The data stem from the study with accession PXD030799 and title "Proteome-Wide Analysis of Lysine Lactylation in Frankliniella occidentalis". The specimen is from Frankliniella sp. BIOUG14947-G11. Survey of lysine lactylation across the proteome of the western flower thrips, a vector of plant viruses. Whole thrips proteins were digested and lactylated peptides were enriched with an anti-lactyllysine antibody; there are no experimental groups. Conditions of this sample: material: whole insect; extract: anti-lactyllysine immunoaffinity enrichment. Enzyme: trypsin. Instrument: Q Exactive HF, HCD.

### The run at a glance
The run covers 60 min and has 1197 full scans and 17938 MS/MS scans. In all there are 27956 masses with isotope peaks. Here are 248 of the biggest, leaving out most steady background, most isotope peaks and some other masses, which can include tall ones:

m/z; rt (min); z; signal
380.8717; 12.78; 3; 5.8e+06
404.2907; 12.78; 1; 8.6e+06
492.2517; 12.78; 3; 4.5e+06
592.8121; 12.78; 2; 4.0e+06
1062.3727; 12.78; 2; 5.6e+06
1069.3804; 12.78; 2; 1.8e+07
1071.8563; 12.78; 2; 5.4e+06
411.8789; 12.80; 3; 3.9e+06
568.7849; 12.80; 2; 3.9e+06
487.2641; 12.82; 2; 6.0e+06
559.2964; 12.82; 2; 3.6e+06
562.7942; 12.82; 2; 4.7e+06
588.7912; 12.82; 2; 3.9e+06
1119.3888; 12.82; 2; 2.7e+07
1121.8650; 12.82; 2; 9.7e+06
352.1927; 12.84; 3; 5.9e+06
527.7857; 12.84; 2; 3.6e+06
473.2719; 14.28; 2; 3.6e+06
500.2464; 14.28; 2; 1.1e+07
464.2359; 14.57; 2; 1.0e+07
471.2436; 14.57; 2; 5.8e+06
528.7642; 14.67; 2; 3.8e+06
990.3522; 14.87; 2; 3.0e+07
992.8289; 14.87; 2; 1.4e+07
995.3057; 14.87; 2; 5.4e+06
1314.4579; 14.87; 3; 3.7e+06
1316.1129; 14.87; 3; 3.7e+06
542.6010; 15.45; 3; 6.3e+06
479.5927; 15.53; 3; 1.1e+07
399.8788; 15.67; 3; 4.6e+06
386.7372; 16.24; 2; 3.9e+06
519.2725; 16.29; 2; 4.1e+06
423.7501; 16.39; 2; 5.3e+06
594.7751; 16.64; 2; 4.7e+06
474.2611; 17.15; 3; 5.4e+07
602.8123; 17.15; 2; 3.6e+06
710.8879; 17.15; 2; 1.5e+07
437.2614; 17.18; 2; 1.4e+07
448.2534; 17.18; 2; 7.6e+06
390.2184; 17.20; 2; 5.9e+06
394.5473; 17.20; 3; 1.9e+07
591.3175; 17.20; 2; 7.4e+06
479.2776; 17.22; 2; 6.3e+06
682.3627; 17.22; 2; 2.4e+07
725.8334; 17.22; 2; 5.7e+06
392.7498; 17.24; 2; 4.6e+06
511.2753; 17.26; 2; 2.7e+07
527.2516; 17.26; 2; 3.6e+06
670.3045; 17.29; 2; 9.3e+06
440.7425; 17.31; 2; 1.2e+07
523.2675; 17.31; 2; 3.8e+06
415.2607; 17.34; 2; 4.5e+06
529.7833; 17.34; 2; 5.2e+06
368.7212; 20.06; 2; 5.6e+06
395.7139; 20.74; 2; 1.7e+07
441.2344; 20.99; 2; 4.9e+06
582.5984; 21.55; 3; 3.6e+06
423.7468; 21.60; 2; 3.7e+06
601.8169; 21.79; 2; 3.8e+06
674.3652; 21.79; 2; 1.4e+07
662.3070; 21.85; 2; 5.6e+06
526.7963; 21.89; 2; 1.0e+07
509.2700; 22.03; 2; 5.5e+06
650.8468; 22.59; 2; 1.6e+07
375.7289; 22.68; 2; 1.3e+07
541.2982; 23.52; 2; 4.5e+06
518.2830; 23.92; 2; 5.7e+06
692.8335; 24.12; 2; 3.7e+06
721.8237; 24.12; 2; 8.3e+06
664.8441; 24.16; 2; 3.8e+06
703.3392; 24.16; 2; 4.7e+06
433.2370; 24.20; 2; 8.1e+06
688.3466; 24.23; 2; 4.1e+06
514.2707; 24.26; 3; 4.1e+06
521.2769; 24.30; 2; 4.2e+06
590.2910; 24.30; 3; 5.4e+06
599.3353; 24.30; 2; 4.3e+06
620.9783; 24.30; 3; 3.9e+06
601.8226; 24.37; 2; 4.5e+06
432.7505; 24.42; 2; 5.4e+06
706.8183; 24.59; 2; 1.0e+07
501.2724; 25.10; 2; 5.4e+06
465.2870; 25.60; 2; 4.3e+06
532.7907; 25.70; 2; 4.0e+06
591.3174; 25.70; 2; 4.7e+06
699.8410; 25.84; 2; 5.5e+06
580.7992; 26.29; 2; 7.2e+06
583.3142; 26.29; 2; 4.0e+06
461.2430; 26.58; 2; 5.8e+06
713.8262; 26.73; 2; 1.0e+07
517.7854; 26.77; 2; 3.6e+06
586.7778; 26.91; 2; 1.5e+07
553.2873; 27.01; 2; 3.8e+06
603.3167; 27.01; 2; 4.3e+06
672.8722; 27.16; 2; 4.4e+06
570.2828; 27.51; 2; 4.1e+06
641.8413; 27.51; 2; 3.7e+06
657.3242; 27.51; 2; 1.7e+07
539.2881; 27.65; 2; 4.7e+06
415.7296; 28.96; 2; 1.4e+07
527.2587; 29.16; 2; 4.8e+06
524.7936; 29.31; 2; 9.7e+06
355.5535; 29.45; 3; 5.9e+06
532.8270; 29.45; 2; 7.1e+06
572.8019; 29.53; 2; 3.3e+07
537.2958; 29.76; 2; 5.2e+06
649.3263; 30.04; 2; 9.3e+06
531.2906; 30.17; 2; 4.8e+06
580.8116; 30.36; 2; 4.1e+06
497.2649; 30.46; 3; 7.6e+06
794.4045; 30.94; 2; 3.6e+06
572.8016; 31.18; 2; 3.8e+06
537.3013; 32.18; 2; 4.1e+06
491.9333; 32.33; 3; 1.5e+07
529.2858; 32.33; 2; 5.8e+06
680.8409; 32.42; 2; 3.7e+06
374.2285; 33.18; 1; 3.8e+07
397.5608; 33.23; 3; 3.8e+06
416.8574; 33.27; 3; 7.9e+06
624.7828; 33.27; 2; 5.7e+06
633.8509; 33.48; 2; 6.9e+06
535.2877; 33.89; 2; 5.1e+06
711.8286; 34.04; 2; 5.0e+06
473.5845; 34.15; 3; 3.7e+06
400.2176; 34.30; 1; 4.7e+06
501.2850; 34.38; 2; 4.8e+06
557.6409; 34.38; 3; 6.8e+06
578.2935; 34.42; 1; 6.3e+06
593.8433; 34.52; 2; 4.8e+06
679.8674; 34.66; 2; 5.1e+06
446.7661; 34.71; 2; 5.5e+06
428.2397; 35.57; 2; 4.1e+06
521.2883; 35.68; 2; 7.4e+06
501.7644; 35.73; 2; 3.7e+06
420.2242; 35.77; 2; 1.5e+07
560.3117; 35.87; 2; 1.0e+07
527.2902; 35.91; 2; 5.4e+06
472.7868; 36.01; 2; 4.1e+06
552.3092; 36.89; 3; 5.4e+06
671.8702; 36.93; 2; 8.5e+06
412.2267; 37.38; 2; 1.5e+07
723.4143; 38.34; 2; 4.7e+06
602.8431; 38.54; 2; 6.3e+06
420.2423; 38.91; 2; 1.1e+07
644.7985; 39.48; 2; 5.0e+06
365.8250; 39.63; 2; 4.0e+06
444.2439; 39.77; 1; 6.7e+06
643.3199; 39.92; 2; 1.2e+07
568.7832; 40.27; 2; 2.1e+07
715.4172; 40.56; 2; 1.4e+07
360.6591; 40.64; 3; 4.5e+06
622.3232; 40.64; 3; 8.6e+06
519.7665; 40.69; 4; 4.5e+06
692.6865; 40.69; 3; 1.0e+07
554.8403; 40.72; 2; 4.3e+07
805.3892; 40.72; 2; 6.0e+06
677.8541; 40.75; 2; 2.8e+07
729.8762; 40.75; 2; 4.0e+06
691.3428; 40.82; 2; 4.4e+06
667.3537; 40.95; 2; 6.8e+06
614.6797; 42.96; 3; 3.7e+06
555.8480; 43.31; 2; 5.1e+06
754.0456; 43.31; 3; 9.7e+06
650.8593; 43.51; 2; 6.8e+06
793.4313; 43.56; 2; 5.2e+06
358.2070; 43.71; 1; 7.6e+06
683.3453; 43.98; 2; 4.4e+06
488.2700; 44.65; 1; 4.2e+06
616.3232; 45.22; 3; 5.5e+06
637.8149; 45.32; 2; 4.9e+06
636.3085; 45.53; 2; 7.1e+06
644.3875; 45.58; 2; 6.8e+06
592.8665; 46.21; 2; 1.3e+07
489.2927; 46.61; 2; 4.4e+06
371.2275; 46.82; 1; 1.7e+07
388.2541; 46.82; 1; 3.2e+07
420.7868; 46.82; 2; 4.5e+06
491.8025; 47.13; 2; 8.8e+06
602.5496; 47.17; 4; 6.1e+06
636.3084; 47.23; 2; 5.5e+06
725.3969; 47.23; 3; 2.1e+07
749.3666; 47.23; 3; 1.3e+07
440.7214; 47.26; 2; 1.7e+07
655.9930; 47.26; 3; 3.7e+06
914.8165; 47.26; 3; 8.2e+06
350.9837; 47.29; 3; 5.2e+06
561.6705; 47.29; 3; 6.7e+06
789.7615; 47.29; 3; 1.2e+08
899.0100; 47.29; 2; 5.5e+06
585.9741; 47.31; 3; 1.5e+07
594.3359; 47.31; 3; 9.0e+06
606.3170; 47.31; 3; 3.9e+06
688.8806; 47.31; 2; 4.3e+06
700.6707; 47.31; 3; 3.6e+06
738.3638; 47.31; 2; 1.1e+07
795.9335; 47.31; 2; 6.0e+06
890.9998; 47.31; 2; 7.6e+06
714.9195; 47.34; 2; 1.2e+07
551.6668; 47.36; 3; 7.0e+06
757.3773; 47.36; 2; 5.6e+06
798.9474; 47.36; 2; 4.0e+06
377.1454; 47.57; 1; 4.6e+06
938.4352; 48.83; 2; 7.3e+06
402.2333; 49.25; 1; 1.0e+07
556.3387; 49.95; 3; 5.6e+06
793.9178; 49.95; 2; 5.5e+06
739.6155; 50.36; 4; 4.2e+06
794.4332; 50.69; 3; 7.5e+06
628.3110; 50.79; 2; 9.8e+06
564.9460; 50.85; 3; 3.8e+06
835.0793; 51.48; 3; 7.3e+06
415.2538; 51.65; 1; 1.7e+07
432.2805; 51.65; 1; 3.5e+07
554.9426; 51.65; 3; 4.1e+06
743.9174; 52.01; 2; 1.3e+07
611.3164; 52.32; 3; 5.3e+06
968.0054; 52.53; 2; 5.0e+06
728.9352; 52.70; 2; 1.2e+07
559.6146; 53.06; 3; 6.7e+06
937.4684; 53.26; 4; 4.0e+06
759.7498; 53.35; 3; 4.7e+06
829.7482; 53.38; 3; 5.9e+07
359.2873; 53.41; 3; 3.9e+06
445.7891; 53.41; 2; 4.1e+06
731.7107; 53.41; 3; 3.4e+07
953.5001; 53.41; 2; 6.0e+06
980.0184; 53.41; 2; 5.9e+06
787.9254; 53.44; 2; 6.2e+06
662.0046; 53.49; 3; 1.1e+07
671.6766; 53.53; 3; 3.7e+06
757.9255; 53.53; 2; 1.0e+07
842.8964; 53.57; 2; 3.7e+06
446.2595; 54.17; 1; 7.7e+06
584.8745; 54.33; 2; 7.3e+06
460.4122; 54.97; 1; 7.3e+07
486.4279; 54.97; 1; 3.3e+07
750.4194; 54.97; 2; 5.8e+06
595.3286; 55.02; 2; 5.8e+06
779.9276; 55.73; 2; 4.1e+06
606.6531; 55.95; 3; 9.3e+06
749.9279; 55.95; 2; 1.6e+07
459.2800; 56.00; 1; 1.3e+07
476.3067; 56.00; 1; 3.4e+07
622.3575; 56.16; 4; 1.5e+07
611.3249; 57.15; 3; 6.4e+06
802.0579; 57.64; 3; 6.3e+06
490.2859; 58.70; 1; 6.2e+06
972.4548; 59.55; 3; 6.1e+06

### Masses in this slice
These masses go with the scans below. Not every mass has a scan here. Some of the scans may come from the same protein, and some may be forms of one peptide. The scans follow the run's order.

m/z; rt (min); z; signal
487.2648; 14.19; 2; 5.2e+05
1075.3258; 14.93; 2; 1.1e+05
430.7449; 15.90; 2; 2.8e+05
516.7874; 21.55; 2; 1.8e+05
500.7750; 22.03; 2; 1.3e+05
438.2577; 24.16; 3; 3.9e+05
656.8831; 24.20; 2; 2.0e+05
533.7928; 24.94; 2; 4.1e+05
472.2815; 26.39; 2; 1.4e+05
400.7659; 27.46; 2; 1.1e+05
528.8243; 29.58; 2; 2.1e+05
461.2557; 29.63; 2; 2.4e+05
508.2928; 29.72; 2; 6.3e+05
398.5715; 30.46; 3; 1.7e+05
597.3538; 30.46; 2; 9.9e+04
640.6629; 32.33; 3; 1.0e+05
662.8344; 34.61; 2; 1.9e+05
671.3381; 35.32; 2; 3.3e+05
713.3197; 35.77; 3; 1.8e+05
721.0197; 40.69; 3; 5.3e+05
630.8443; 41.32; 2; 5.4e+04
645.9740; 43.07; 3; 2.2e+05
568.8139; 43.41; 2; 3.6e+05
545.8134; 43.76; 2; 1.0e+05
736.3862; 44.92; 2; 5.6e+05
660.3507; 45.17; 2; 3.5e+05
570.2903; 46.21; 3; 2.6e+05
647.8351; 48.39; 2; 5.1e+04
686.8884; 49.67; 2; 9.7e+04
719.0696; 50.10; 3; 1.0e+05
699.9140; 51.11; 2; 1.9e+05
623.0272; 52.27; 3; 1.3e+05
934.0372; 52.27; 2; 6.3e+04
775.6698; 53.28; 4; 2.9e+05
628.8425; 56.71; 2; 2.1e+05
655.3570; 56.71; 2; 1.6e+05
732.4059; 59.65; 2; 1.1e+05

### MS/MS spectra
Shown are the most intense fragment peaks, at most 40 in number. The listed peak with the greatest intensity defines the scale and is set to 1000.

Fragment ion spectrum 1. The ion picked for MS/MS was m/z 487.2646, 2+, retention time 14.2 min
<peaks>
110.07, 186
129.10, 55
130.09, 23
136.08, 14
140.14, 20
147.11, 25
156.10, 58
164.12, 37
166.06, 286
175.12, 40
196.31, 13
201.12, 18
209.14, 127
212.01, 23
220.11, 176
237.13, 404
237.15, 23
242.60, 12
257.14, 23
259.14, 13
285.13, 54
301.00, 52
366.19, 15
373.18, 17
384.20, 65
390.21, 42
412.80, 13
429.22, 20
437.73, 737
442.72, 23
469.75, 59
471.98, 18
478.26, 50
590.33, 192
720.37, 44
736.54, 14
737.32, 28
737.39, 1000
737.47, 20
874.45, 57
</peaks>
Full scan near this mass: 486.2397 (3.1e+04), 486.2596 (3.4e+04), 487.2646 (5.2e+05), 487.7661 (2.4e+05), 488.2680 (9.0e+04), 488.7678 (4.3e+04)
Peak identities: 737.39: y5, 437.73: y6++, 237.13: b2, 590.33: y4, 110.07: imm(H), 209.14: a2, 384.20: b3, 874.45: y6, 285.13: internal-HF, 478.26: precursor-H2O++, 720.37: y5-NH3, 390.21: y3, 175.12: y1, 257.14: internal-HF-CO, 429.22: y6-NH3++, 373.18: y3-NH3, 366.19: b3-H2O, 259.14: y2-NH3
Potential peptides: {"VHFK(lac)NTR": "90%"}

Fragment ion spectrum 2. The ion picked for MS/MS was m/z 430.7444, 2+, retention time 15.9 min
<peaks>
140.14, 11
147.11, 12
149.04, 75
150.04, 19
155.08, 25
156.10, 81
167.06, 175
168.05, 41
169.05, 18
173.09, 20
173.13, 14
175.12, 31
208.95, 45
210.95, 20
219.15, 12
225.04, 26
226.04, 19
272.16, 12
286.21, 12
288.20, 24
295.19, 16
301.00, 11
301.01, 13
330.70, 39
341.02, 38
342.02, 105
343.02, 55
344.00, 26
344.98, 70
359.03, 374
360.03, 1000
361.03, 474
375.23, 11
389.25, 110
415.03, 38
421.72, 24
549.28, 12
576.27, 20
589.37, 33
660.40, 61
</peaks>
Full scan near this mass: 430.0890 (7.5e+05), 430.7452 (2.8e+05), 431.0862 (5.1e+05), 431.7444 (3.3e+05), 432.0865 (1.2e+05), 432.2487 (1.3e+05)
Peak identities: 389.25: y3, 660.40: y5, 330.70: y5++, 589.37: y4, 175.12: y1, 288.20: y2, 173.09: a2, 295.19: y4++
Potential peptides: {"EAAK(lac)TIR": "40%"}

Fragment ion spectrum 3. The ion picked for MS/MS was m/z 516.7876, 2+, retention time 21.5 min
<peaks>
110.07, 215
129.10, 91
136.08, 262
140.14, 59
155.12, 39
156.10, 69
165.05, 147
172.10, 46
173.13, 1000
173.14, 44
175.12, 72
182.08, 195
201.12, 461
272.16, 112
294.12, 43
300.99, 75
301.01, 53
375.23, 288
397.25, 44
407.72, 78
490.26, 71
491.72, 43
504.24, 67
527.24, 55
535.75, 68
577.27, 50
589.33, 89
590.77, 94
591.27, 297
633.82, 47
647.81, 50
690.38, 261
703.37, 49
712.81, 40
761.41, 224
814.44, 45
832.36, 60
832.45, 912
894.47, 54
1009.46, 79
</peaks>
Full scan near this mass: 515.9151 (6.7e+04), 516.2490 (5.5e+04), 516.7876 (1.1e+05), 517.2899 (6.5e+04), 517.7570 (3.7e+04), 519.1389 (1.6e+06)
Peak identities: 173.13: a2, 832.45: y7, 201.12: b2, 375.23: y2, 690.38: y5, 761.41: y6, 272.16: b3, 589.33: y4, 407.72: y7-H2O++, 175.12: y1, 490.26: y3, 814.44: y7-H2O
Potential peptides: {"TVAATVDK(lac)R": "90%"}

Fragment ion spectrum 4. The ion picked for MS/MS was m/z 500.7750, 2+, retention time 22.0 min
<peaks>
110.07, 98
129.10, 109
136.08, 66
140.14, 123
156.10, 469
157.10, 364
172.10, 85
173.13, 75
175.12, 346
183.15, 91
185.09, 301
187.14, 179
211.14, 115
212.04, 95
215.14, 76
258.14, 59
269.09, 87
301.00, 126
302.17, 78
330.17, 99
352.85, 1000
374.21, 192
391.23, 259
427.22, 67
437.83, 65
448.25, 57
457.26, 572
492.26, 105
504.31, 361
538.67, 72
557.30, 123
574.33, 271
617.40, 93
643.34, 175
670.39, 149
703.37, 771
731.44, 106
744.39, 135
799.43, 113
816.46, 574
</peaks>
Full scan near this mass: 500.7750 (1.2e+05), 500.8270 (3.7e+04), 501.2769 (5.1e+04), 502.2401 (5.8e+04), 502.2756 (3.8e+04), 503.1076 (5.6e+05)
Peak identities: 703.37: y5, 816.46: y6, 457.26: y7++, 157.10: a2, 175.12: y1, 185.09: b2, 574.33: y4, 374.21: y3, 557.30: y4-NH3, 211.14: internal-PL, 799.43: y6-NH3, 492.26: precursor-NH3++, 330.17: internal-EK(lac), 183.15: internal-PL-CO, 302.17: internal-EK(lac)-CO, 427.22: b4, 448.25: y7-H2O++
Potential peptides: {"SPLEK(lac)AQR": "90%"}

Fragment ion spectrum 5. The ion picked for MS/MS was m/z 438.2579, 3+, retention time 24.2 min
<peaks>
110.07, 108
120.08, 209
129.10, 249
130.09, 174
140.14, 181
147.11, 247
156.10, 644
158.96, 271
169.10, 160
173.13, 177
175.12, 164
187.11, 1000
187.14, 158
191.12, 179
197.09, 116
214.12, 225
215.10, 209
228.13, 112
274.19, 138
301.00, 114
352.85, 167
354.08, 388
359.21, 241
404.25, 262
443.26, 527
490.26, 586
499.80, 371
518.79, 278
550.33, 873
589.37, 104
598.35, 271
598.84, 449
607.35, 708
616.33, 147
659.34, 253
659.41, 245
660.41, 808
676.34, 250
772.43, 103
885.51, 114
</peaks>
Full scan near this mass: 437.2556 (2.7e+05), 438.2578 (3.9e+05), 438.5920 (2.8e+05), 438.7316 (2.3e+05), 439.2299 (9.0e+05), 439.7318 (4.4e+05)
Peak identities: 550.33: y9++, 607.35: y10++, 443.26: y7++, 598.84: y10-NH3++, 499.80: y8++, 598.35: y10-H2O++, 404.25: y3, 129.10: y1-H2O, 147.11: y1, 214.12: b2, 130.09: y1-NH3, 616.33: y5, 197.09: b2-NH3, 885.51: y7, 772.43: y6
Potential peptides: {"VNTLIRPDGK(lac)K": "85%"}

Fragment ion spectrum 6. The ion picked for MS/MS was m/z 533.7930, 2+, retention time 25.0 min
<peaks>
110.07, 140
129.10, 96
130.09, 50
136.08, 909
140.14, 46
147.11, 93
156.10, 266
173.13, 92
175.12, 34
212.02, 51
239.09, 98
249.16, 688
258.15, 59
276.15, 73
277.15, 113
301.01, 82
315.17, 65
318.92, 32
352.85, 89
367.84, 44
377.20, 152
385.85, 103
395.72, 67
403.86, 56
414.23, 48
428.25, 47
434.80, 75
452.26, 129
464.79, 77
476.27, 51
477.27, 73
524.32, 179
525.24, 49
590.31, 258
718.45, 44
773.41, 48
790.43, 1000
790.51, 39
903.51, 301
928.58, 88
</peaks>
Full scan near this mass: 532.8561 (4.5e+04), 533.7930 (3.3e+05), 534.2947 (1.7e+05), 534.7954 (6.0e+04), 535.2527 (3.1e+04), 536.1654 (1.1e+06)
Peak identities: 790.43: y6, 136.08: imm(Y), 249.16: a2, 903.51: y7, 590.31: y5, 377.20: y3, 452.26: y7++, 277.15: b2, 129.10: y1-H2O, 147.11: y1, 276.15: y2, 477.27: b3, 395.72: y6++, 315.17: internal-K(lac)N, 258.15: y2-H2O, 476.27: y4, 130.09: y1-NH3, 414.23: internal-K(lac)NV, 428.25: internal-LK(lac)N
Potential peptides: {"YLK(lac)NVTEK": "90%"}

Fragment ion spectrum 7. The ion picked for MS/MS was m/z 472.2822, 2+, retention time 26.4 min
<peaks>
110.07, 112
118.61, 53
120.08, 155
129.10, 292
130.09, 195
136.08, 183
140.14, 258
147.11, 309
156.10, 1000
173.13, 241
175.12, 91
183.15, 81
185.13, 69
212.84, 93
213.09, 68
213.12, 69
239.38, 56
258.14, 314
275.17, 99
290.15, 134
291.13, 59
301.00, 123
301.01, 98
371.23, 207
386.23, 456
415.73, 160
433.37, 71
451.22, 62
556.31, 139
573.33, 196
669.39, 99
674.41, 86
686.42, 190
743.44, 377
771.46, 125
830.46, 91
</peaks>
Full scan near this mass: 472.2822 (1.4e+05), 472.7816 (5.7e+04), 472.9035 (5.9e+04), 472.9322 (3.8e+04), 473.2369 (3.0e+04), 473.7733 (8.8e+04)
Peak identities: 743.44: y7, 258.14: b2, 147.11: y1, 129.10: y1-H2O, 173.13: a1, 371.23: b3, 573.33: y5, 130.09: y1-NH3, 686.42: y6, 556.31: b5, 275.17: y2, 669.39: b6, 213.12: b4-NH3++
Potential peptides: {"K(lac)GLANLQK": "90%"}

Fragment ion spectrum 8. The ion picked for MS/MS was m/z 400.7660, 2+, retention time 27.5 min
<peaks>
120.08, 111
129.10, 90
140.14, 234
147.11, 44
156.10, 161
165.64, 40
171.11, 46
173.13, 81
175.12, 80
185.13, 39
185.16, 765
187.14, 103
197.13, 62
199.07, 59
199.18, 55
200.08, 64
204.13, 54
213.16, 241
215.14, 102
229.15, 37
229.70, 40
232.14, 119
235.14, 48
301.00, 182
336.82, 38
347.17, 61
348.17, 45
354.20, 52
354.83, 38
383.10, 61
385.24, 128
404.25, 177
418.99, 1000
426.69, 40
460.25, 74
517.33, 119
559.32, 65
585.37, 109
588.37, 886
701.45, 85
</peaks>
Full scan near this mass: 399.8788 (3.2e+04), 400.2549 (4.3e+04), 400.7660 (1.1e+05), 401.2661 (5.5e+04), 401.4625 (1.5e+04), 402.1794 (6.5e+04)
Peak identities: 588.37: y5, 185.16: a2, 213.16: b2, 404.25: y3, 385.24: internal-ALK(lac), 517.33: y4, 129.10: y1-H2O, 701.45: y6, 204.13: y2, 147.11: y1, 185.13: internal-IA
Potential peptides: {"VIALK(lac)GK": "90%"}

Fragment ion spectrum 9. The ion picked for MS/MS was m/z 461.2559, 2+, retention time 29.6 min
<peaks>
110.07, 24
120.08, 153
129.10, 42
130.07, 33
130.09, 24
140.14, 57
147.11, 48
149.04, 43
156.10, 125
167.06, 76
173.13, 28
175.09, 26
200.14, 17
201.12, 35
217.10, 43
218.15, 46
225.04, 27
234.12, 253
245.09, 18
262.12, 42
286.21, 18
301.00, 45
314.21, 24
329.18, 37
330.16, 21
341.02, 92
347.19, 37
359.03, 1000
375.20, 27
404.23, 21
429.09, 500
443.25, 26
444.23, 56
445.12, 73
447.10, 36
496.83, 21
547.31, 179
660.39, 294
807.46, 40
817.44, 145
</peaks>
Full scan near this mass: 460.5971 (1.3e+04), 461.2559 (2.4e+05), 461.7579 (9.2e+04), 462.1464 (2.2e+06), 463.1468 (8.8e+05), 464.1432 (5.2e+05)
Peak identities: 660.39: y5, 234.12: a2, 547.31: y4, 120.08: imm(F), 147.11: y1, 218.15: y2, 262.12: b2, 129.10: y1-H2O, 807.46: y6, 329.18: y3-H2O, 347.19: y3, 201.12: y2-NH3, 375.20: b3, 443.25: internal-LK(lac)E, 130.09: y1-NH3, 404.23: y6++, 330.16: y3-NH3, 245.09: b2-NH3, 200.14: y2-H2O
Potential peptides: {"NFLK(lac)EAK": "90%"}

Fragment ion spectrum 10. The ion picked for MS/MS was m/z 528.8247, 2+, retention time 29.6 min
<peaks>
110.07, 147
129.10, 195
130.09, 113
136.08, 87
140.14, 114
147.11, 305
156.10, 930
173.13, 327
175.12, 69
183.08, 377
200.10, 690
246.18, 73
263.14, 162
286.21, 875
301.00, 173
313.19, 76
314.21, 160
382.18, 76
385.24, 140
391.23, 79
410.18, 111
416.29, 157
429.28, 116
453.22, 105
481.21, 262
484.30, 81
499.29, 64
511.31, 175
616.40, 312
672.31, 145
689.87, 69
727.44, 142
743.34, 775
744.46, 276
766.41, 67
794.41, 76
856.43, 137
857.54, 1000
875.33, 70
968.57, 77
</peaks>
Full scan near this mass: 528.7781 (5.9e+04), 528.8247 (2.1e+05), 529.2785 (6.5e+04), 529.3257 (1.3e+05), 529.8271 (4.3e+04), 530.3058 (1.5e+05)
Peak identities: 857.54: y7, 200.10: b2, 183.08: b2-NH3, 616.40: y5, 147.11: y1, 744.46: y6, 129.10: y1-H2O, 416.29: y4, 727.44: y6-NH3, 429.28: y7++, 130.09: y1-NH3, 968.57: y8-NH3, 313.19: b3, 246.18: y2, 499.29: internal-LQK(lac)G
Potential peptides: {"AQLQK(lac)GLVK": "90%"}

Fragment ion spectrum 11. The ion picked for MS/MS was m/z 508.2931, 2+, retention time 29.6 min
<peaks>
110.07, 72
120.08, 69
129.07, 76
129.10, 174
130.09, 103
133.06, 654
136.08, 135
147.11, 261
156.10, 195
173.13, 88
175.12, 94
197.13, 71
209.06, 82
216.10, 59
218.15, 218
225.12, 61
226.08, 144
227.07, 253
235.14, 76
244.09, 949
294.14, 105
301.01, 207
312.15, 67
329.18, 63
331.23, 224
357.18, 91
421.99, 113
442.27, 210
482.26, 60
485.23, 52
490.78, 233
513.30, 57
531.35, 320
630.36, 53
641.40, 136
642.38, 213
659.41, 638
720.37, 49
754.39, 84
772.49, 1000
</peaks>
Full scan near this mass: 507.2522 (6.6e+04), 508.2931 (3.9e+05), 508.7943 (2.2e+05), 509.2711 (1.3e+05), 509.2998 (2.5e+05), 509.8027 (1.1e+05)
Peak identities: 772.49: y6, 244.09: b2, 659.41: y5, 531.35: y4, 147.11: y1, 227.07: b2-NH3, 331.23: y3, 218.15: y2, 642.38: y5-NH3, 442.27: y7-NH3++, 129.10: y1-H2O, 226.08: b2-H2O, 130.09: y1-NH3, 357.18: b3, 329.18: a3, 216.10: a2, 513.30: internal-QK(lac)LA, 485.23: b4
Potential peptides: {"DQIQK(lac)LAK": "90%"}

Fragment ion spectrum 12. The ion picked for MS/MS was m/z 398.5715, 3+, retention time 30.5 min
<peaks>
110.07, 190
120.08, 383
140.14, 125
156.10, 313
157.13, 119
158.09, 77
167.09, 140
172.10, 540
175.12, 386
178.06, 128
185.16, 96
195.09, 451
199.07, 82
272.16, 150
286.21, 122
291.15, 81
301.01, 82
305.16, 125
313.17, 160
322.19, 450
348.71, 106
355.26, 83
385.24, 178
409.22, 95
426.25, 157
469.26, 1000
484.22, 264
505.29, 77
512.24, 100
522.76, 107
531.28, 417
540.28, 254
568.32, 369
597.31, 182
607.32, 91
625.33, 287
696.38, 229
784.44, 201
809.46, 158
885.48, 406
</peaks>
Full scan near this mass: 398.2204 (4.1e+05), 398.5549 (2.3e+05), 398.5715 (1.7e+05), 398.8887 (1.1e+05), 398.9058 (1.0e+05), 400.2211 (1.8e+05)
Peak identities: 175.12: y1, 484.22: y4, 696.38: y6, 110.07: imm(H), 597.31: y5, 385.24: b3, 809.46: y7, 157.13: a2, 158.09: y1-NH3, 505.29: y8++
Potential peptides: {"LAK(lac)IVIGHDR": "90%"}

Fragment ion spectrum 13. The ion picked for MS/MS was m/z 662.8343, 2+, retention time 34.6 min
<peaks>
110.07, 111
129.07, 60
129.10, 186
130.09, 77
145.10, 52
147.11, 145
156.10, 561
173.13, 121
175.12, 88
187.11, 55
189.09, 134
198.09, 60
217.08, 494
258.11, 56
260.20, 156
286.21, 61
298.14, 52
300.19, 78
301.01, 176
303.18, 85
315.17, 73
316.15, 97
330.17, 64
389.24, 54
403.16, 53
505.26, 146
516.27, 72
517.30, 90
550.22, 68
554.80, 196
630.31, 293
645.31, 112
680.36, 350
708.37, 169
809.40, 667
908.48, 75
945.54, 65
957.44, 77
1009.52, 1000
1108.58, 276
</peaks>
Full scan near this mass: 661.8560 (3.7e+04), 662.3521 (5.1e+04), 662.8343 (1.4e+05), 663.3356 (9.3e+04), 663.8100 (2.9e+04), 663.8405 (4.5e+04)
Peak identities: 1009.52: y7, 809.40: y6, 217.08: b2, 680.36: y5, 1108.58: y8, 554.80: y8++, 129.10: y1-H2O, 260.20: y2, 505.26: y7++, 147.11: y1, 189.09: a2, 645.31: b5, 316.15: b3, 517.30: y4, 300.19: internal-VK(lac), 130.09: y1-NH3, 516.27: b4, 550.22: internal-EYQE, 330.17: internal-K(lac)E, 258.11: internal-QE, 389.24: y3, 298.14: b3-H2O
Potential peptides: {"TDVK(lac)EYQELK": "90%"}

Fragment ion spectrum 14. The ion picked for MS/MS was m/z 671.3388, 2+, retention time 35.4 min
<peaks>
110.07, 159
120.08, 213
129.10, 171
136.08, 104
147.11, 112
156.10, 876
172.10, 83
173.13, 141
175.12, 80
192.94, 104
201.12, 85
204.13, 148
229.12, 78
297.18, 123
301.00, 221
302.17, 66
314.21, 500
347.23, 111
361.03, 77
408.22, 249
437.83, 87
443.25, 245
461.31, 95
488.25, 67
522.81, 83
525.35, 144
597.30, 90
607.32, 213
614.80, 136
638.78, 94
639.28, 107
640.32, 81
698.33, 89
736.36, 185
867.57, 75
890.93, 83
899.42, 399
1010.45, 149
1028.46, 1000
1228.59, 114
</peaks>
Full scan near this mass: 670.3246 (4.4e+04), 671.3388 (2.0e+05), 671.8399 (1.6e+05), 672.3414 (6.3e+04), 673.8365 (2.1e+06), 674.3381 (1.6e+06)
Peak identities: 1028.46: y9, 314.21: b2, 899.42: y8, 408.22: y4, 443.25: b3, 120.08: imm(F), 607.32: y6, 736.36: y7, 129.10: y1-H2O, 1010.45: y9-H2O, 204.13: y2, 614.80: y10++, 297.18: b2-NH3, 1228.59: y10, 147.11: y1, 136.08: imm(Y)
Potential peptides: {"LK(lac)EYEAQGFGK": "90%"}

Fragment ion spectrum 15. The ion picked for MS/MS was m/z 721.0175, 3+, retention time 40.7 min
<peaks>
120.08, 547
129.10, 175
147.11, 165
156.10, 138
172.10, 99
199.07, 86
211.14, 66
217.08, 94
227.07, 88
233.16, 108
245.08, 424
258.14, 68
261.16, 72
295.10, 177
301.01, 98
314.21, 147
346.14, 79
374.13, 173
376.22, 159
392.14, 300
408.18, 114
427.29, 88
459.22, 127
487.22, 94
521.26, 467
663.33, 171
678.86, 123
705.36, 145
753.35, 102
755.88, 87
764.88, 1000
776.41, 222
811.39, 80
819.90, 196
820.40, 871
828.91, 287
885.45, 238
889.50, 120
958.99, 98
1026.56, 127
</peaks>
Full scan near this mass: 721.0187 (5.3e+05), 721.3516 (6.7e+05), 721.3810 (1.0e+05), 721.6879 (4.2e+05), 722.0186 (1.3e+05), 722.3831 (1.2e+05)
Peak identities: no assignments
Potential peptides: no peptide assigned

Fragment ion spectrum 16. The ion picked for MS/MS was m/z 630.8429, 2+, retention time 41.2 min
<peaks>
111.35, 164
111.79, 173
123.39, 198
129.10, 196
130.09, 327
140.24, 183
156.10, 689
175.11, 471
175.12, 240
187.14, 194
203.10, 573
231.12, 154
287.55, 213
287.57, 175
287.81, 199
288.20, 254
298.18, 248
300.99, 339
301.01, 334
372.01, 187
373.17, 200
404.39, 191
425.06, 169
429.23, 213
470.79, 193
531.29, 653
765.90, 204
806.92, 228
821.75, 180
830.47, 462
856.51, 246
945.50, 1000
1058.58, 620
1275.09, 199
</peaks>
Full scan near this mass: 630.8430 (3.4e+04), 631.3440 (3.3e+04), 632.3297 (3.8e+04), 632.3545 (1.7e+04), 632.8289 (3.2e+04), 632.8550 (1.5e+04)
Peak identities: 945.50: y7, 531.29: y4, 1058.58: y8, 203.10: b2, 175.11: a2, 830.47: y6, 288.20: y2, 298.18: b3-H2O, 175.12: y1, 429.23: internal-LDK(lac)
Potential peptides: {"TTLDK(lac)VNELR": "90%"}

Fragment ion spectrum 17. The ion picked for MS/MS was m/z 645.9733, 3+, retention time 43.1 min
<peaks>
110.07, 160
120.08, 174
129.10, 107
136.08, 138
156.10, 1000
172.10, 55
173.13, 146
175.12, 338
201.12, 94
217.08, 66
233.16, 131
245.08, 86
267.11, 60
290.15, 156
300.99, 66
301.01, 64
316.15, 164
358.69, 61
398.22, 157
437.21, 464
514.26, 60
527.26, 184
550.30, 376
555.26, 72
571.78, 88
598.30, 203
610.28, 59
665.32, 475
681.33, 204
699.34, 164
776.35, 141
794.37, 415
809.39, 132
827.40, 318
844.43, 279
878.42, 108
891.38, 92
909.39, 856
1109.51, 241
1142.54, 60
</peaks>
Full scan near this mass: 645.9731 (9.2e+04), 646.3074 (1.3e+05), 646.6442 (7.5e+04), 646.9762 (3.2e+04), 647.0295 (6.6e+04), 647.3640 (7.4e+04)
Peak identities: 909.39: y7, 665.32: y5, 437.21: y3, 794.37: y6, 550.30: y4, 175.12: y1, 827.40: b7, 1109.51: y8, 681.33: b6-H2O, 598.30: b5, 527.26: b4, 120.08: imm(F), 316.15: internal-K(lac)D, 699.34: b6, 110.07: imm(H), 398.22: b3, 290.15: y2, 776.35: y6-H2O, 809.39: b7-H2O, 233.16: a2, 891.38: y7-H2O, 571.78: b9++, 245.08: internal-DE, 555.26: y8++, 217.08: internal-DE-CO, 514.26: b8++, 267.11: internal-HE, 1142.54: b9, 610.28: y9-H2O++
Potential peptides: {"IFHEATQK(lac)DEDLFDR": "90%"}

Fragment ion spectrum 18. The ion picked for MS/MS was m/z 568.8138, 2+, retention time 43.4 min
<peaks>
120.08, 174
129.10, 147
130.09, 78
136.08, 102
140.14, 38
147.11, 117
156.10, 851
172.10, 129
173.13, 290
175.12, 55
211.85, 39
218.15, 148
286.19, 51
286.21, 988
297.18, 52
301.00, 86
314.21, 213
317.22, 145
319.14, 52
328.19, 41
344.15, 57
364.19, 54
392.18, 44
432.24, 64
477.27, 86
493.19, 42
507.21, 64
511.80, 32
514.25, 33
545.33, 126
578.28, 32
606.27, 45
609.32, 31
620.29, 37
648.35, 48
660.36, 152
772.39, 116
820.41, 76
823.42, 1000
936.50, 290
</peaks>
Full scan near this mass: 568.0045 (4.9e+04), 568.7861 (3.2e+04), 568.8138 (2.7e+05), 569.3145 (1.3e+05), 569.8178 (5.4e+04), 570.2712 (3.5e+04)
Peak identities: 823.42: y7, 286.21: a2, 173.13: a1, 936.50: y8, 314.21: b2, 660.36: y6, 218.15: y2, 129.10: y1-H2O, 317.22: y3, 545.33: y5, 147.11: y1, 136.08: imm(Y), 477.27: b3, 130.09: y1-NH3, 820.41: b6, 432.24: y4, 507.21: internal-YDID, 344.15: internal-DID, 297.18: b2-NH3, 392.18: internal-LYD, 328.19: internal-IDV
Potential peptides: {"K(lac)LYDIDVAK": "90%"}

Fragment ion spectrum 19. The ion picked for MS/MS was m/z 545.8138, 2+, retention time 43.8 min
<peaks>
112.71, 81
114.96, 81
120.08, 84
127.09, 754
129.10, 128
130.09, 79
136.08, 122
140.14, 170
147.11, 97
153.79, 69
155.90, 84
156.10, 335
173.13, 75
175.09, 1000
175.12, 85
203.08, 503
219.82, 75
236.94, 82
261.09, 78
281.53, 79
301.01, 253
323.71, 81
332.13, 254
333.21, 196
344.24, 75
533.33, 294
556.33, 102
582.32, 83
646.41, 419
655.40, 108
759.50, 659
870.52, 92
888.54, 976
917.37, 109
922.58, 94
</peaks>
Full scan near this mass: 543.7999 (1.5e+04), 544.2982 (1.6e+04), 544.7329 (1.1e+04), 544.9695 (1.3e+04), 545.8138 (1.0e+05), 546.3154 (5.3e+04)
Peak identities: 175.09: a2, 888.54: y7, 759.50: y6, 203.08: b2, 646.41: y5, 533.33: y4, 332.13: b3, 333.21: y3, 129.10: y1-H2O, 556.33: internal-ELLK(lac), 147.11: y1, 870.52: y7-H2O, 323.71: y5++, 130.09: y1-NH3, 261.09: internal-ME
Potential peptides: {"AMELLK(lac)VSK": "90%"}

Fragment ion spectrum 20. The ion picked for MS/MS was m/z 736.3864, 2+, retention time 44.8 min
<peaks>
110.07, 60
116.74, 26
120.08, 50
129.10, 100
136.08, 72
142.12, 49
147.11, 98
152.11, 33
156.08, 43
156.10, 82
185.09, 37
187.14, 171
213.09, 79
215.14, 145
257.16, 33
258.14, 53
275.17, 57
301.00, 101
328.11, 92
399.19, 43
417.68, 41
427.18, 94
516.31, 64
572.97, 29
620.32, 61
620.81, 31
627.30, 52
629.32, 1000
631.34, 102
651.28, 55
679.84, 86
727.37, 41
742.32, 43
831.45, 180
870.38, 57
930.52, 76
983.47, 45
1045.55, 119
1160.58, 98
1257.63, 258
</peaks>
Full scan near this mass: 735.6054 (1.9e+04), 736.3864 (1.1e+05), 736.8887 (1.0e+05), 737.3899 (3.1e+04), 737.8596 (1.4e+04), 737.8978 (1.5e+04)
Peak identities: 629.32: y10++, 1257.63: y10, 831.45: y6, 187.14: a2, 215.14: b2, 1045.55: y8, 631.34: y5, 129.10: y1-H2O, 1160.58: y9, 147.11: y1, 427.18: internal-PDDV, 328.11: internal-PDD, 679.84: y11++, 213.09: internal-PD, 930.52: y7, 516.31: y4, 620.32: y10-H2O++, 275.17: y2, 258.14: y2-NH3, 627.30: internal-PDDVK(lac), 742.32: internal-PDDVK(lac)D, 727.37: precursor-H2O++, 185.09: internal-PD-CO, 257.16: y2-H2O, 620.81: y10-NH3++
Potential peptides: {"LTPDDVK(lac)DQIQK": "90%"}

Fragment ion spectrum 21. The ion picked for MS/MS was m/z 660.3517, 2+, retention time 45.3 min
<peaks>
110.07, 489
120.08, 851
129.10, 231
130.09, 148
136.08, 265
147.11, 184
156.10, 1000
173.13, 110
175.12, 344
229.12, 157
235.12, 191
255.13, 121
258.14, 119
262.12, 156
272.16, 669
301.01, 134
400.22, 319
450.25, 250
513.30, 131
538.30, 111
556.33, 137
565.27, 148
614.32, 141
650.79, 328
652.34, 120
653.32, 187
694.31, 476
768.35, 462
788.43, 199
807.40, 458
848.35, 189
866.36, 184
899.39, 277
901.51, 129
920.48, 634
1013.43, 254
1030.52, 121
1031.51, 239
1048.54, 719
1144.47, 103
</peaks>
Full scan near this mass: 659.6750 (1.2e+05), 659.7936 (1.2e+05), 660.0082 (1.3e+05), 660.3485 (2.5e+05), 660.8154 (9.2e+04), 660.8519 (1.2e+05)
Peak identities: 120.08: imm(F), 1048.54: y9, 272.16: b2, 920.48: y8, 694.31: y6, 807.40: y7, 175.12: y1, 400.22: b3, 450.25: y4, 1031.51: y9-NH3, 565.27: y5, 513.30: b4, 255.13: b2-NH3
Potential peptides: {"AK(lac)QLIEDAGFR": "90%"}

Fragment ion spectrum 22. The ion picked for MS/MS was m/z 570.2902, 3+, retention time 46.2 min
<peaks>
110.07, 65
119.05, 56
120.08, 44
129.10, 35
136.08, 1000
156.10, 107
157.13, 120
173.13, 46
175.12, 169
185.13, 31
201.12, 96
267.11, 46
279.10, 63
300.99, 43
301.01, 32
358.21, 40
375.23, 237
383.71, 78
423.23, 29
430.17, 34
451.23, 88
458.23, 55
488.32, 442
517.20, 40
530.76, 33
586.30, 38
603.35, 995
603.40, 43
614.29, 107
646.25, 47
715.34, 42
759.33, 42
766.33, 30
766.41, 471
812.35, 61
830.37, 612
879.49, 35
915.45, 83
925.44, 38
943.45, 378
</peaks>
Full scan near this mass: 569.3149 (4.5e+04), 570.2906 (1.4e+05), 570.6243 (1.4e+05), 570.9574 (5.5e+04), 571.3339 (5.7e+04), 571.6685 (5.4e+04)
Peak identities: 136.08: imm(Y), 603.35: y4, 830.37: b7, 766.41: y5, 488.32: y3, 943.45: b8, 375.23: y2, 175.12: y1, 157.13: a2, 614.29: b5, 451.23: b4, 915.45: a8, 383.71: y5++, 110.07: imm(H), 279.10: internal-YD, 812.35: b7-H2O, 267.11: internal-EH, 715.34: b6, 358.21: y2-NH3, 517.20: internal-HYTD, 925.44: b8-H2O, 586.30: a5, 879.49: y6, 430.17: internal-EHY, 185.13: b2, 423.23: a4
Potential peptides: {"ALEHYTDLYDIK(lac)R": "90%"}

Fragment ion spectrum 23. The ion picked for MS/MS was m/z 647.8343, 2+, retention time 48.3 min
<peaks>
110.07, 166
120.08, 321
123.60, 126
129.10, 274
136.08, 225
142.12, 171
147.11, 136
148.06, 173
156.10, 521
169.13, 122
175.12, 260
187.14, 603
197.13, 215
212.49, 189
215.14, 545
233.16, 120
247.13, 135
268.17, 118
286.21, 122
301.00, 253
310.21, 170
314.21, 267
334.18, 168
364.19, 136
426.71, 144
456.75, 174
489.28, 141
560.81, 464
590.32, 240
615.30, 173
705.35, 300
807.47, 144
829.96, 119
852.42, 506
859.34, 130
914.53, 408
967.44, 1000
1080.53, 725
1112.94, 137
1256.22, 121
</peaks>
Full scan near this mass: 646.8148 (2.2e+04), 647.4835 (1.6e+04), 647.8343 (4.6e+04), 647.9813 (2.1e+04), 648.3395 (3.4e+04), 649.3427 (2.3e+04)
Peak identities: 967.44: y7, 1080.53: y8, 187.14: a2, 215.14: b2, 852.42: y6, 120.08: imm(F), 705.35: b6, 175.12: y1, 590.32: b5, 197.13: b2-H2O, 310.21: b3-H2O, 426.71: y6++, 489.28: y3
Potential peptides: {"LTLDFDTNK(lac)R": "90%"}

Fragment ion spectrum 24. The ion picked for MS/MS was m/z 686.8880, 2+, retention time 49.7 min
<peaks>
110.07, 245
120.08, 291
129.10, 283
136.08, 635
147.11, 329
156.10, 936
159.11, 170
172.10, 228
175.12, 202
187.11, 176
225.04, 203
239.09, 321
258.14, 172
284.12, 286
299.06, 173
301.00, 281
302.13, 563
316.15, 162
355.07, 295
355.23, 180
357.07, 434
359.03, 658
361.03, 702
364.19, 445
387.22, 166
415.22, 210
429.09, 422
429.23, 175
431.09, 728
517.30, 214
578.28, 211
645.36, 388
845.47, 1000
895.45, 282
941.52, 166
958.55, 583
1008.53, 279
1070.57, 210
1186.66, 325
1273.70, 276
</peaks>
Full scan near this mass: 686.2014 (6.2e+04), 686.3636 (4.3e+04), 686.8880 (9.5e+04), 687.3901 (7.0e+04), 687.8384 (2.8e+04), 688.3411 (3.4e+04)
Peak identities: 845.47: y6, 958.55: y7, 302.13: b3, 645.36: y5, 147.11: y1, 1186.66: y9, 284.12: b3-H2O, 129.10: y1-H2O, 1273.70: y10, 517.30: y4, 415.22: b4, 187.11: b2, 429.23: internal-SDLL, 258.14: y2-H2O, 159.11: a2, 941.52: y7-NH3, 387.22: a4, 316.15: internal-SDL
Potential peptides: {"VSDLLK(lac)QLQEK": "90%"}

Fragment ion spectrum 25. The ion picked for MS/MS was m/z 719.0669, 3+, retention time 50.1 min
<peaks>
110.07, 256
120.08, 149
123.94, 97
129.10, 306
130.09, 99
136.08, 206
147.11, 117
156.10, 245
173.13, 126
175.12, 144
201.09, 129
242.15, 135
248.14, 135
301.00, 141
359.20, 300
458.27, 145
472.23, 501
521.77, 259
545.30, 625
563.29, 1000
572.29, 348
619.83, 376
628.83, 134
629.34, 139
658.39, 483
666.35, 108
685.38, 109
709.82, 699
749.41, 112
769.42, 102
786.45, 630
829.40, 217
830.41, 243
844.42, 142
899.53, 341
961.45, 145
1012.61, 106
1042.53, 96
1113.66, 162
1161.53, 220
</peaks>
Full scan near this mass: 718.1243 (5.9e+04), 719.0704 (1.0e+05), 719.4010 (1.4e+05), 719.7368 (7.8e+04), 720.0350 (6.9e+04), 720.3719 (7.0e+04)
Peak identities: 563.29: b9-H2O++, 786.45: y7, 545.30: y5, 472.23: b7++, 658.39: y6, 619.83: b10-H2O++, 572.29: b9++, 899.53: y8, 359.20: y3, 521.77: b8++, 110.07: imm(H), 1113.66: y10, 458.27: y4, 175.12: y1, 629.34: b10++ 13C, 242.15: internal-LQ, 628.83: b10++, 749.41: b12++, 685.38: b11++, 1012.61: y9, 769.42: y7-NH3, 1042.53: b8
Potential peptides: {"HPEHLEK(lac)VTLLQISVPSR": "85%"}

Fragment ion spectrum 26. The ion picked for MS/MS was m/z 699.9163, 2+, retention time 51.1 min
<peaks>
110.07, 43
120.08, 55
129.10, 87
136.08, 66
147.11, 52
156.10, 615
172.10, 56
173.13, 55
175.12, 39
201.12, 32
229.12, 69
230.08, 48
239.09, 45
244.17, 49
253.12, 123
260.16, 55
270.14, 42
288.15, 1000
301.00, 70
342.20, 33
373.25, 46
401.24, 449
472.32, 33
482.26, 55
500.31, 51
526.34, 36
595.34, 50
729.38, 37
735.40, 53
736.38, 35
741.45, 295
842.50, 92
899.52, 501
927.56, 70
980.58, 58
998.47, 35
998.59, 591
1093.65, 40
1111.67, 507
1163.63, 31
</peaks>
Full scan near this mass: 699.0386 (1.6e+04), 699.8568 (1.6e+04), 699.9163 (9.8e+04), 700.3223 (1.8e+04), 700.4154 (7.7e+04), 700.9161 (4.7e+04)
Peak identities: 288.15: b2, 998.59: y10, 1111.67: y11, 899.52: y9, 401.24: b3, 741.45: y7, 842.50: y8, 129.10: y1-H2O, 980.58: y10-H2O, 482.26: internal-PAAEL, 260.16: a2, 147.11: y1, 500.31: b4, 595.34: internal-PAAELL, 373.25: a3, 270.14: b2-H2O, 1093.65: y11-H2O
Potential peptides: {"SK(lac)IVGTPAAELLK": "90%"}

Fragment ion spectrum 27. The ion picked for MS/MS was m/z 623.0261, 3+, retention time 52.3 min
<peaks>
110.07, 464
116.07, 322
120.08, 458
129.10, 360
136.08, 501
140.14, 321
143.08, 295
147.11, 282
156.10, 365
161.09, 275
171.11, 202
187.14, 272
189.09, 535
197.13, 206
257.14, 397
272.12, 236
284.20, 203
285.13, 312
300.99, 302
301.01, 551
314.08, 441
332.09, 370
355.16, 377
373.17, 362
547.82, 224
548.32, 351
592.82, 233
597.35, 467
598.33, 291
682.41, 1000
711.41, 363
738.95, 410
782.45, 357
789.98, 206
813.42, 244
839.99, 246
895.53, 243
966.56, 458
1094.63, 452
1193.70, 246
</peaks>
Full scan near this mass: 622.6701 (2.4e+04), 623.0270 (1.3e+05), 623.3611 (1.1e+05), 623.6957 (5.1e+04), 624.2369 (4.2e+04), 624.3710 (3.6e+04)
Peak identities: 682.41: y12++, 189.09: b2, 597.35: y10++, 110.07: imm(H), 966.56: y8, 1094.63: y9, 738.95: y13++, 711.41: y5, 373.17: b4-H2O, 129.10: y1-H2O, 782.45: y6, 598.33: y4, 147.11: y1, 161.09: a2, 1193.70: y10, 839.99: y15++, 895.53: y7, 272.12: b3-H2O, 547.82: y9++, 284.20: internal-IGL, 171.11: internal-IG
Potential peptides: {"STTTIGLVQALAIHK(lac)NK": "85%"}

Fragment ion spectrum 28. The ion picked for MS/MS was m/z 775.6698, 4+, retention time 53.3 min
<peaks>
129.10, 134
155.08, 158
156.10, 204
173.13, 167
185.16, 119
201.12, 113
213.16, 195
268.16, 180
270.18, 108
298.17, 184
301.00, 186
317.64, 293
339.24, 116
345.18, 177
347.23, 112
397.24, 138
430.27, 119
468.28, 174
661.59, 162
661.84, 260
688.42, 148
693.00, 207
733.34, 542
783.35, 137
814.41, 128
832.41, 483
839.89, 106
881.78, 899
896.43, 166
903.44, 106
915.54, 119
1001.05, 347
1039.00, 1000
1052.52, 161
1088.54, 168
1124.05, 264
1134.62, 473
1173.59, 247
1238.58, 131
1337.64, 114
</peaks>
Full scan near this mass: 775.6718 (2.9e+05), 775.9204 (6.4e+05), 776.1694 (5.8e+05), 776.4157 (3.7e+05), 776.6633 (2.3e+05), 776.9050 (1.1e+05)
Peak identities: 733.34: b8, 832.41: b9, 1134.62: y19++, 1001.05: y16++, 317.64: b7++, 268.16: internal-PGI, 468.28: internal-LKPE, 688.42: y5, 129.10: y1-H2O, 915.54: y7, 339.24: internal-PLK, 347.23: y2
Potential peptides: {"MHGGGPPVVPGIPLKPEYTQENIELVK(lac)K": "35%"}

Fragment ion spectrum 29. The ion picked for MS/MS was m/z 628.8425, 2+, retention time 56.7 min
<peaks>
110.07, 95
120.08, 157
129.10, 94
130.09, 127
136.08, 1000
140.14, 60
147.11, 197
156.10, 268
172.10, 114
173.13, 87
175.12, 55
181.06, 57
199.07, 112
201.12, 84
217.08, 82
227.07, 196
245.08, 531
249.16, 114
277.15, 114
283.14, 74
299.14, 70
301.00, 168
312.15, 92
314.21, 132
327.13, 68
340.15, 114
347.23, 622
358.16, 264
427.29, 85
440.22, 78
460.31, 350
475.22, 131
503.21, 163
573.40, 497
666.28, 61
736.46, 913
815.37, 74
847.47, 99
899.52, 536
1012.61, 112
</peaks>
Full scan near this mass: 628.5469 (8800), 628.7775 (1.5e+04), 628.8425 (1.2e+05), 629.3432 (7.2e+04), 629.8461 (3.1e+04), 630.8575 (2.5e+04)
Peak identities: 136.08: imm(Y), 736.46: y5, 347.23: y2, 899.52: y6, 245.08: b2, 573.40: y4, 460.31: y3, 358.16: b3, 147.11: y1, 227.07: b2-H2O, 503.21: b4-H2O, 314.21: internal-IK(lac), 130.09: y1-NH3, 249.16: internal-LY-CO, 277.15: internal-LY, 340.15: b3-H2O, 1012.61: y7, 129.10: y1-H2O, 427.29: internal-LIK(lac), 217.08: a2, 440.22: internal-LYY, 299.14: internal-YY-CO, 327.13: internal-YY, 666.28: b5-H2O
Potential peptides: {"EDLYYLIK(lac)K": "90%"}

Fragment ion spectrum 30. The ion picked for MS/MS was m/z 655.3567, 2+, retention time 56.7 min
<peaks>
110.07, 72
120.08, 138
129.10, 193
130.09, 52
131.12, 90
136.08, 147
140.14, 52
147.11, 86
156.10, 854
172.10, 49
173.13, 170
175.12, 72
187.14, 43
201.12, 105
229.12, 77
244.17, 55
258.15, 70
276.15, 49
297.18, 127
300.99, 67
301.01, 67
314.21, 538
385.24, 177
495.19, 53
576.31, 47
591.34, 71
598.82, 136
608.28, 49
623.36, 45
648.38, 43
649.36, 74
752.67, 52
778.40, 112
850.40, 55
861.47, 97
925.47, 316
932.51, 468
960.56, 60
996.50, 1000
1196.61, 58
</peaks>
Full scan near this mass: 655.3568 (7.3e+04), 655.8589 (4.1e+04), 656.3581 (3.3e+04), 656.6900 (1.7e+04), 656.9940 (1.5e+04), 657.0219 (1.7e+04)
Peak identities: 996.50: y8, 314.21: b2, 932.51: y8-CH4SO, 925.47: y7, 129.10: y1-H2O, 385.24: b3, 120.08: imm(F), 598.82: y9++, 297.18: b2-NH3, 778.40: y6, 861.47: y7-CH4SO, 147.11: y1, 649.36: y5, 258.15: y2-H2O, 1196.61: y9, 495.19: internal-AFEM(ox), 130.09: y1-NH3, 276.15: y2, 623.36: precursor-CH4SO++
Potential peptides: {"LK(lac)AFEM(ox)LLEK": "90%"}

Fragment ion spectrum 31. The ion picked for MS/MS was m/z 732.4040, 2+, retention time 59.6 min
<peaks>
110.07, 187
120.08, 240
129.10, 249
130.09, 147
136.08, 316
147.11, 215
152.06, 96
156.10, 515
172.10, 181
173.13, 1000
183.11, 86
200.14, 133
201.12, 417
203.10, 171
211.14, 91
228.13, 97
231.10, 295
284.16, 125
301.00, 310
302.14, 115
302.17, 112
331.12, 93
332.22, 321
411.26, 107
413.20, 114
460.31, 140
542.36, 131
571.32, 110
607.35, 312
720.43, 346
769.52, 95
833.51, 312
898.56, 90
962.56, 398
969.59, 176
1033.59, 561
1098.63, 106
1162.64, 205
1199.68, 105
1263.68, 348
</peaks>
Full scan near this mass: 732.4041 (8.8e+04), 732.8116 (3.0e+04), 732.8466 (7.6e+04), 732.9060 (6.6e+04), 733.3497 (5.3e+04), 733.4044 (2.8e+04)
Peak identities: 173.13: a2, 1033.59: y8, 201.12: b2, 962.56: y7, 1263.68: y10, 720.43: y5, 607.35: y4, 833.51: y6, 231.10: internal-TE, 129.10: y1-H2O, 147.11: y1, 1162.64: y9, 969.59: y8-CH4SO, 203.10: internal-TE-CO, 130.09: y1-NH3, 460.31: y3, 284.16: b3-H2O, 302.14: internal-TEA, 413.20: b4-H2O, 302.17: b3, 1199.68: y10-CH4SO, 769.52: y6-CH4SO, 898.56: y7-CH4SO, 183.11: b2-H2O
Potential peptides: {"SITEAELLM(ox)K(lac)LK": "85%"}

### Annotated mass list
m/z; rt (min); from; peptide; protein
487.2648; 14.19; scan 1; VHFK(lac)NTR; Large ribosomal subunit protein uL22 (A0A6J1TBI5)
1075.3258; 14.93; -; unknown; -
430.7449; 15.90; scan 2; EAAK(lac)TIR (only a guess); Large ribosomal subunit protein uL22 (A0A6J1TBI5), if the peptide is right
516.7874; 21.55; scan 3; TVAATVDK(lac)R; 60S ribosomal protein L36 (A0A6J1TS79)
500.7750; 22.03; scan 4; SPLEK(lac)AQR; Eukaryotic translation initiation factor 3 subunit A (A0A6J1RYV4)
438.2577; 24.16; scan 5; VNTLIRPDGK(lac)K; 60S ribosomal protein L23a (A0A6J1SEI7)
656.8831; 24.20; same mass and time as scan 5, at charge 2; VNTLIRPDGK(lac)K; 60S ribosomal protein L23a (A0A6J1SEI7)
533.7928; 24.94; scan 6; YLK(lac)NVTEK; Large ribosomal subunit protein uL22 (A0A6J1TBI5)
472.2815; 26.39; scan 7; K(lac)GLANLQK; C-1-tetrahydrofolate synthase, cytoplasmic (A0A6J1SRJ4)
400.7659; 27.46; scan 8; VIALK(lac)GK; Clathrin heavy chain (A0A6J1T8P2)
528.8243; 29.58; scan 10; AQLQK(lac)GLVK; Clathrin heavy chain (A0A6J1T8P2)
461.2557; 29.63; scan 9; NFLK(lac)EAK; Clathrin heavy chain (A0A6J1T8P2)
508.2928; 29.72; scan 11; DQIQK(lac)LAK; Small ribosomal subunit protein uS15 (A0A9C6U065)
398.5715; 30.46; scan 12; LAK(lac)IVIGHDR; C-1-tetrahydrofolate synthase, cytoplasmic (A0A6J1SRJ4)
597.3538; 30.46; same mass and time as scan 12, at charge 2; LAK(lac)IVIGHDR; C-1-tetrahydrofolate synthase, cytoplasmic (A0A6J1SRJ4)
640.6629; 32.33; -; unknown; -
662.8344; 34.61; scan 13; TDVK(lac)EYQELK; Uncharacterized protein LOC113202601 (A0A6J1S1K6)
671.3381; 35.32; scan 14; LK(lac)EYEAQGFGK; C-1-tetrahydrofolate synthase, cytoplasmic (A0A6J1SRJ4)
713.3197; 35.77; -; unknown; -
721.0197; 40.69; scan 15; unknown; -
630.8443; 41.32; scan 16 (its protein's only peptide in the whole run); TTLDK(lac)VNELR; MICOS complex subunit MIC60 (A0A6J1RVZ1) (rests on one peptide)
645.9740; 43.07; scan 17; IFHEATQK(lac)DEDLFDR; C-1-tetrahydrofolate synthase, cytoplasmic (A0A6J1SRJ4)
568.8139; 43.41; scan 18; K(lac)LYDIDVAK; 60S ribosomal protein L23a (A0A6J1SEI7)
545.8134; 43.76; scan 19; AMELLK(lac)VSK; 60S ribosomal protein L36 (A0A6J1TS79)
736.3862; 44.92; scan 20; LTPDDVK(lac)DQIQK; Small ribosomal subunit protein uS15 (A0A9C6U065)
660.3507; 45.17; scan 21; AK(lac)QLIEDAGFR; Uncharacterized protein LOC113202601 (A0A6J1S1K6)
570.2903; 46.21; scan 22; ALEHYTDLYDIK(lac)R; Clathrin heavy chain (A0A6J1T8P2)
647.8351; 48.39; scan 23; LTLDFDTNK(lac)R; Small ribosomal subunit protein eS17 (A0A6J1T605)
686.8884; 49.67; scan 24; VSDLLK(lac)QLQEK; Uncharacterized protein LOC113202601 (A0A6J1S1K6)
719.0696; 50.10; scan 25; HPEHLEK(lac)VTLLQISVPSR; Uncharacterized protein LOC113202601 (A0A6J1S1K6)
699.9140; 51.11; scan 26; SK(lac)IVGTPAAELLK; C-1-tetrahydrofolate synthase, cytoplasmic (A0A6J1SRJ4)
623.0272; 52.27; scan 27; STTTIGLVQALAIHK(lac)NK; C-1-tetrahydrofolate synthase, cytoplasmic (A0A6J1SRJ4)
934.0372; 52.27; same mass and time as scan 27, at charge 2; STTTIGLVQALAIHK(lac)NK; C-1-tetrahydrofolate synthase, cytoplasmic (A0A6J1SRJ4)
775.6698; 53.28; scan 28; MHGGGPPVVPGIPLKPEYTQENIELVK(lac)K (only a guess); C-1-tetrahydrofolate synthase, cytoplasmic (A0A6J1SRJ4), if the peptide is right
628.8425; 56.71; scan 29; EDLYYLIK(lac)K; Small ribosomal subunit protein uS15 (A0A9C6U065)
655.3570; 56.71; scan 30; LK(lac)AFEM(ox)LLEK; Uncharacterized protein LOC113202601 (A0A6J1S1K6)
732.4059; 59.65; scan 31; SITEAELLM(ox)K(lac)LK; C-1-tetrahydrofolate synthase, cytoplasmic (A0A6J1SRJ4)

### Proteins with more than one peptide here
- Scans 1 and 6: 2 peptides of Large ribosomal subunit protein uL22 (LOC113214009, A0A6J1TBI5, Frankliniella occidentalis). These scans cover residues 24-30 and 47-54 of its 185 residues. Scan 2 may belong here too.
- Scans 3 and 19: 2 peptides of 60S ribosomal protein L36 (LOC113218282, A0A6J1TS79, Frankliniella occidentalis). These scans cover residues 25-33 and 69-77 of its 114 residues.
- Scans 5 and 18: 2 peptides of 60S ribosomal protein L23a (LOC113206038, A0A6J1SEI7, Frankliniella occidentalis). These scans cover residues 240-259 of its 281 residues.
- Scans 7, 12, 14, 17, 26, 27 and 31: 7 peptides of C-1-tetrahydrofolate synthase, cytoplasmic (LOC113209893, A0A6J1SRJ4, Frankliniella occidentalis). These scans cover residues 80-91, 178-190, 391-407, 468-482, 590-599, 737-744 and 853-863 of its 939 residues. Scan 28 may belong here too.
- Scans 8, 9, 10 and 22: 4 peptides of Clathrin heavy chain (LOC113213253, A0A6J1T8P2, Frankliniella occidentalis). These scans cover residues 80-86, 633-645, 768-774 and 1121-1129 of its 1678 residues.
- Scans 11, 20 and 29: 3 peptides of Small ribosomal subunit protein uS15 (LOC113207411, A0A9C6U065, Frankliniella occidentalis). These scans cover residues 28-42 and 86-94 of its 151 residues.
- Scans 13, 21, 24, 25 and 30: 5 peptides of Uncharacterized protein LOC113202601 (LOC113202601, A0A6J1S1K6, Frankliniella occidentalis). These scans cover residues 309-346, 615-625 and 659-669 of its 825 residues.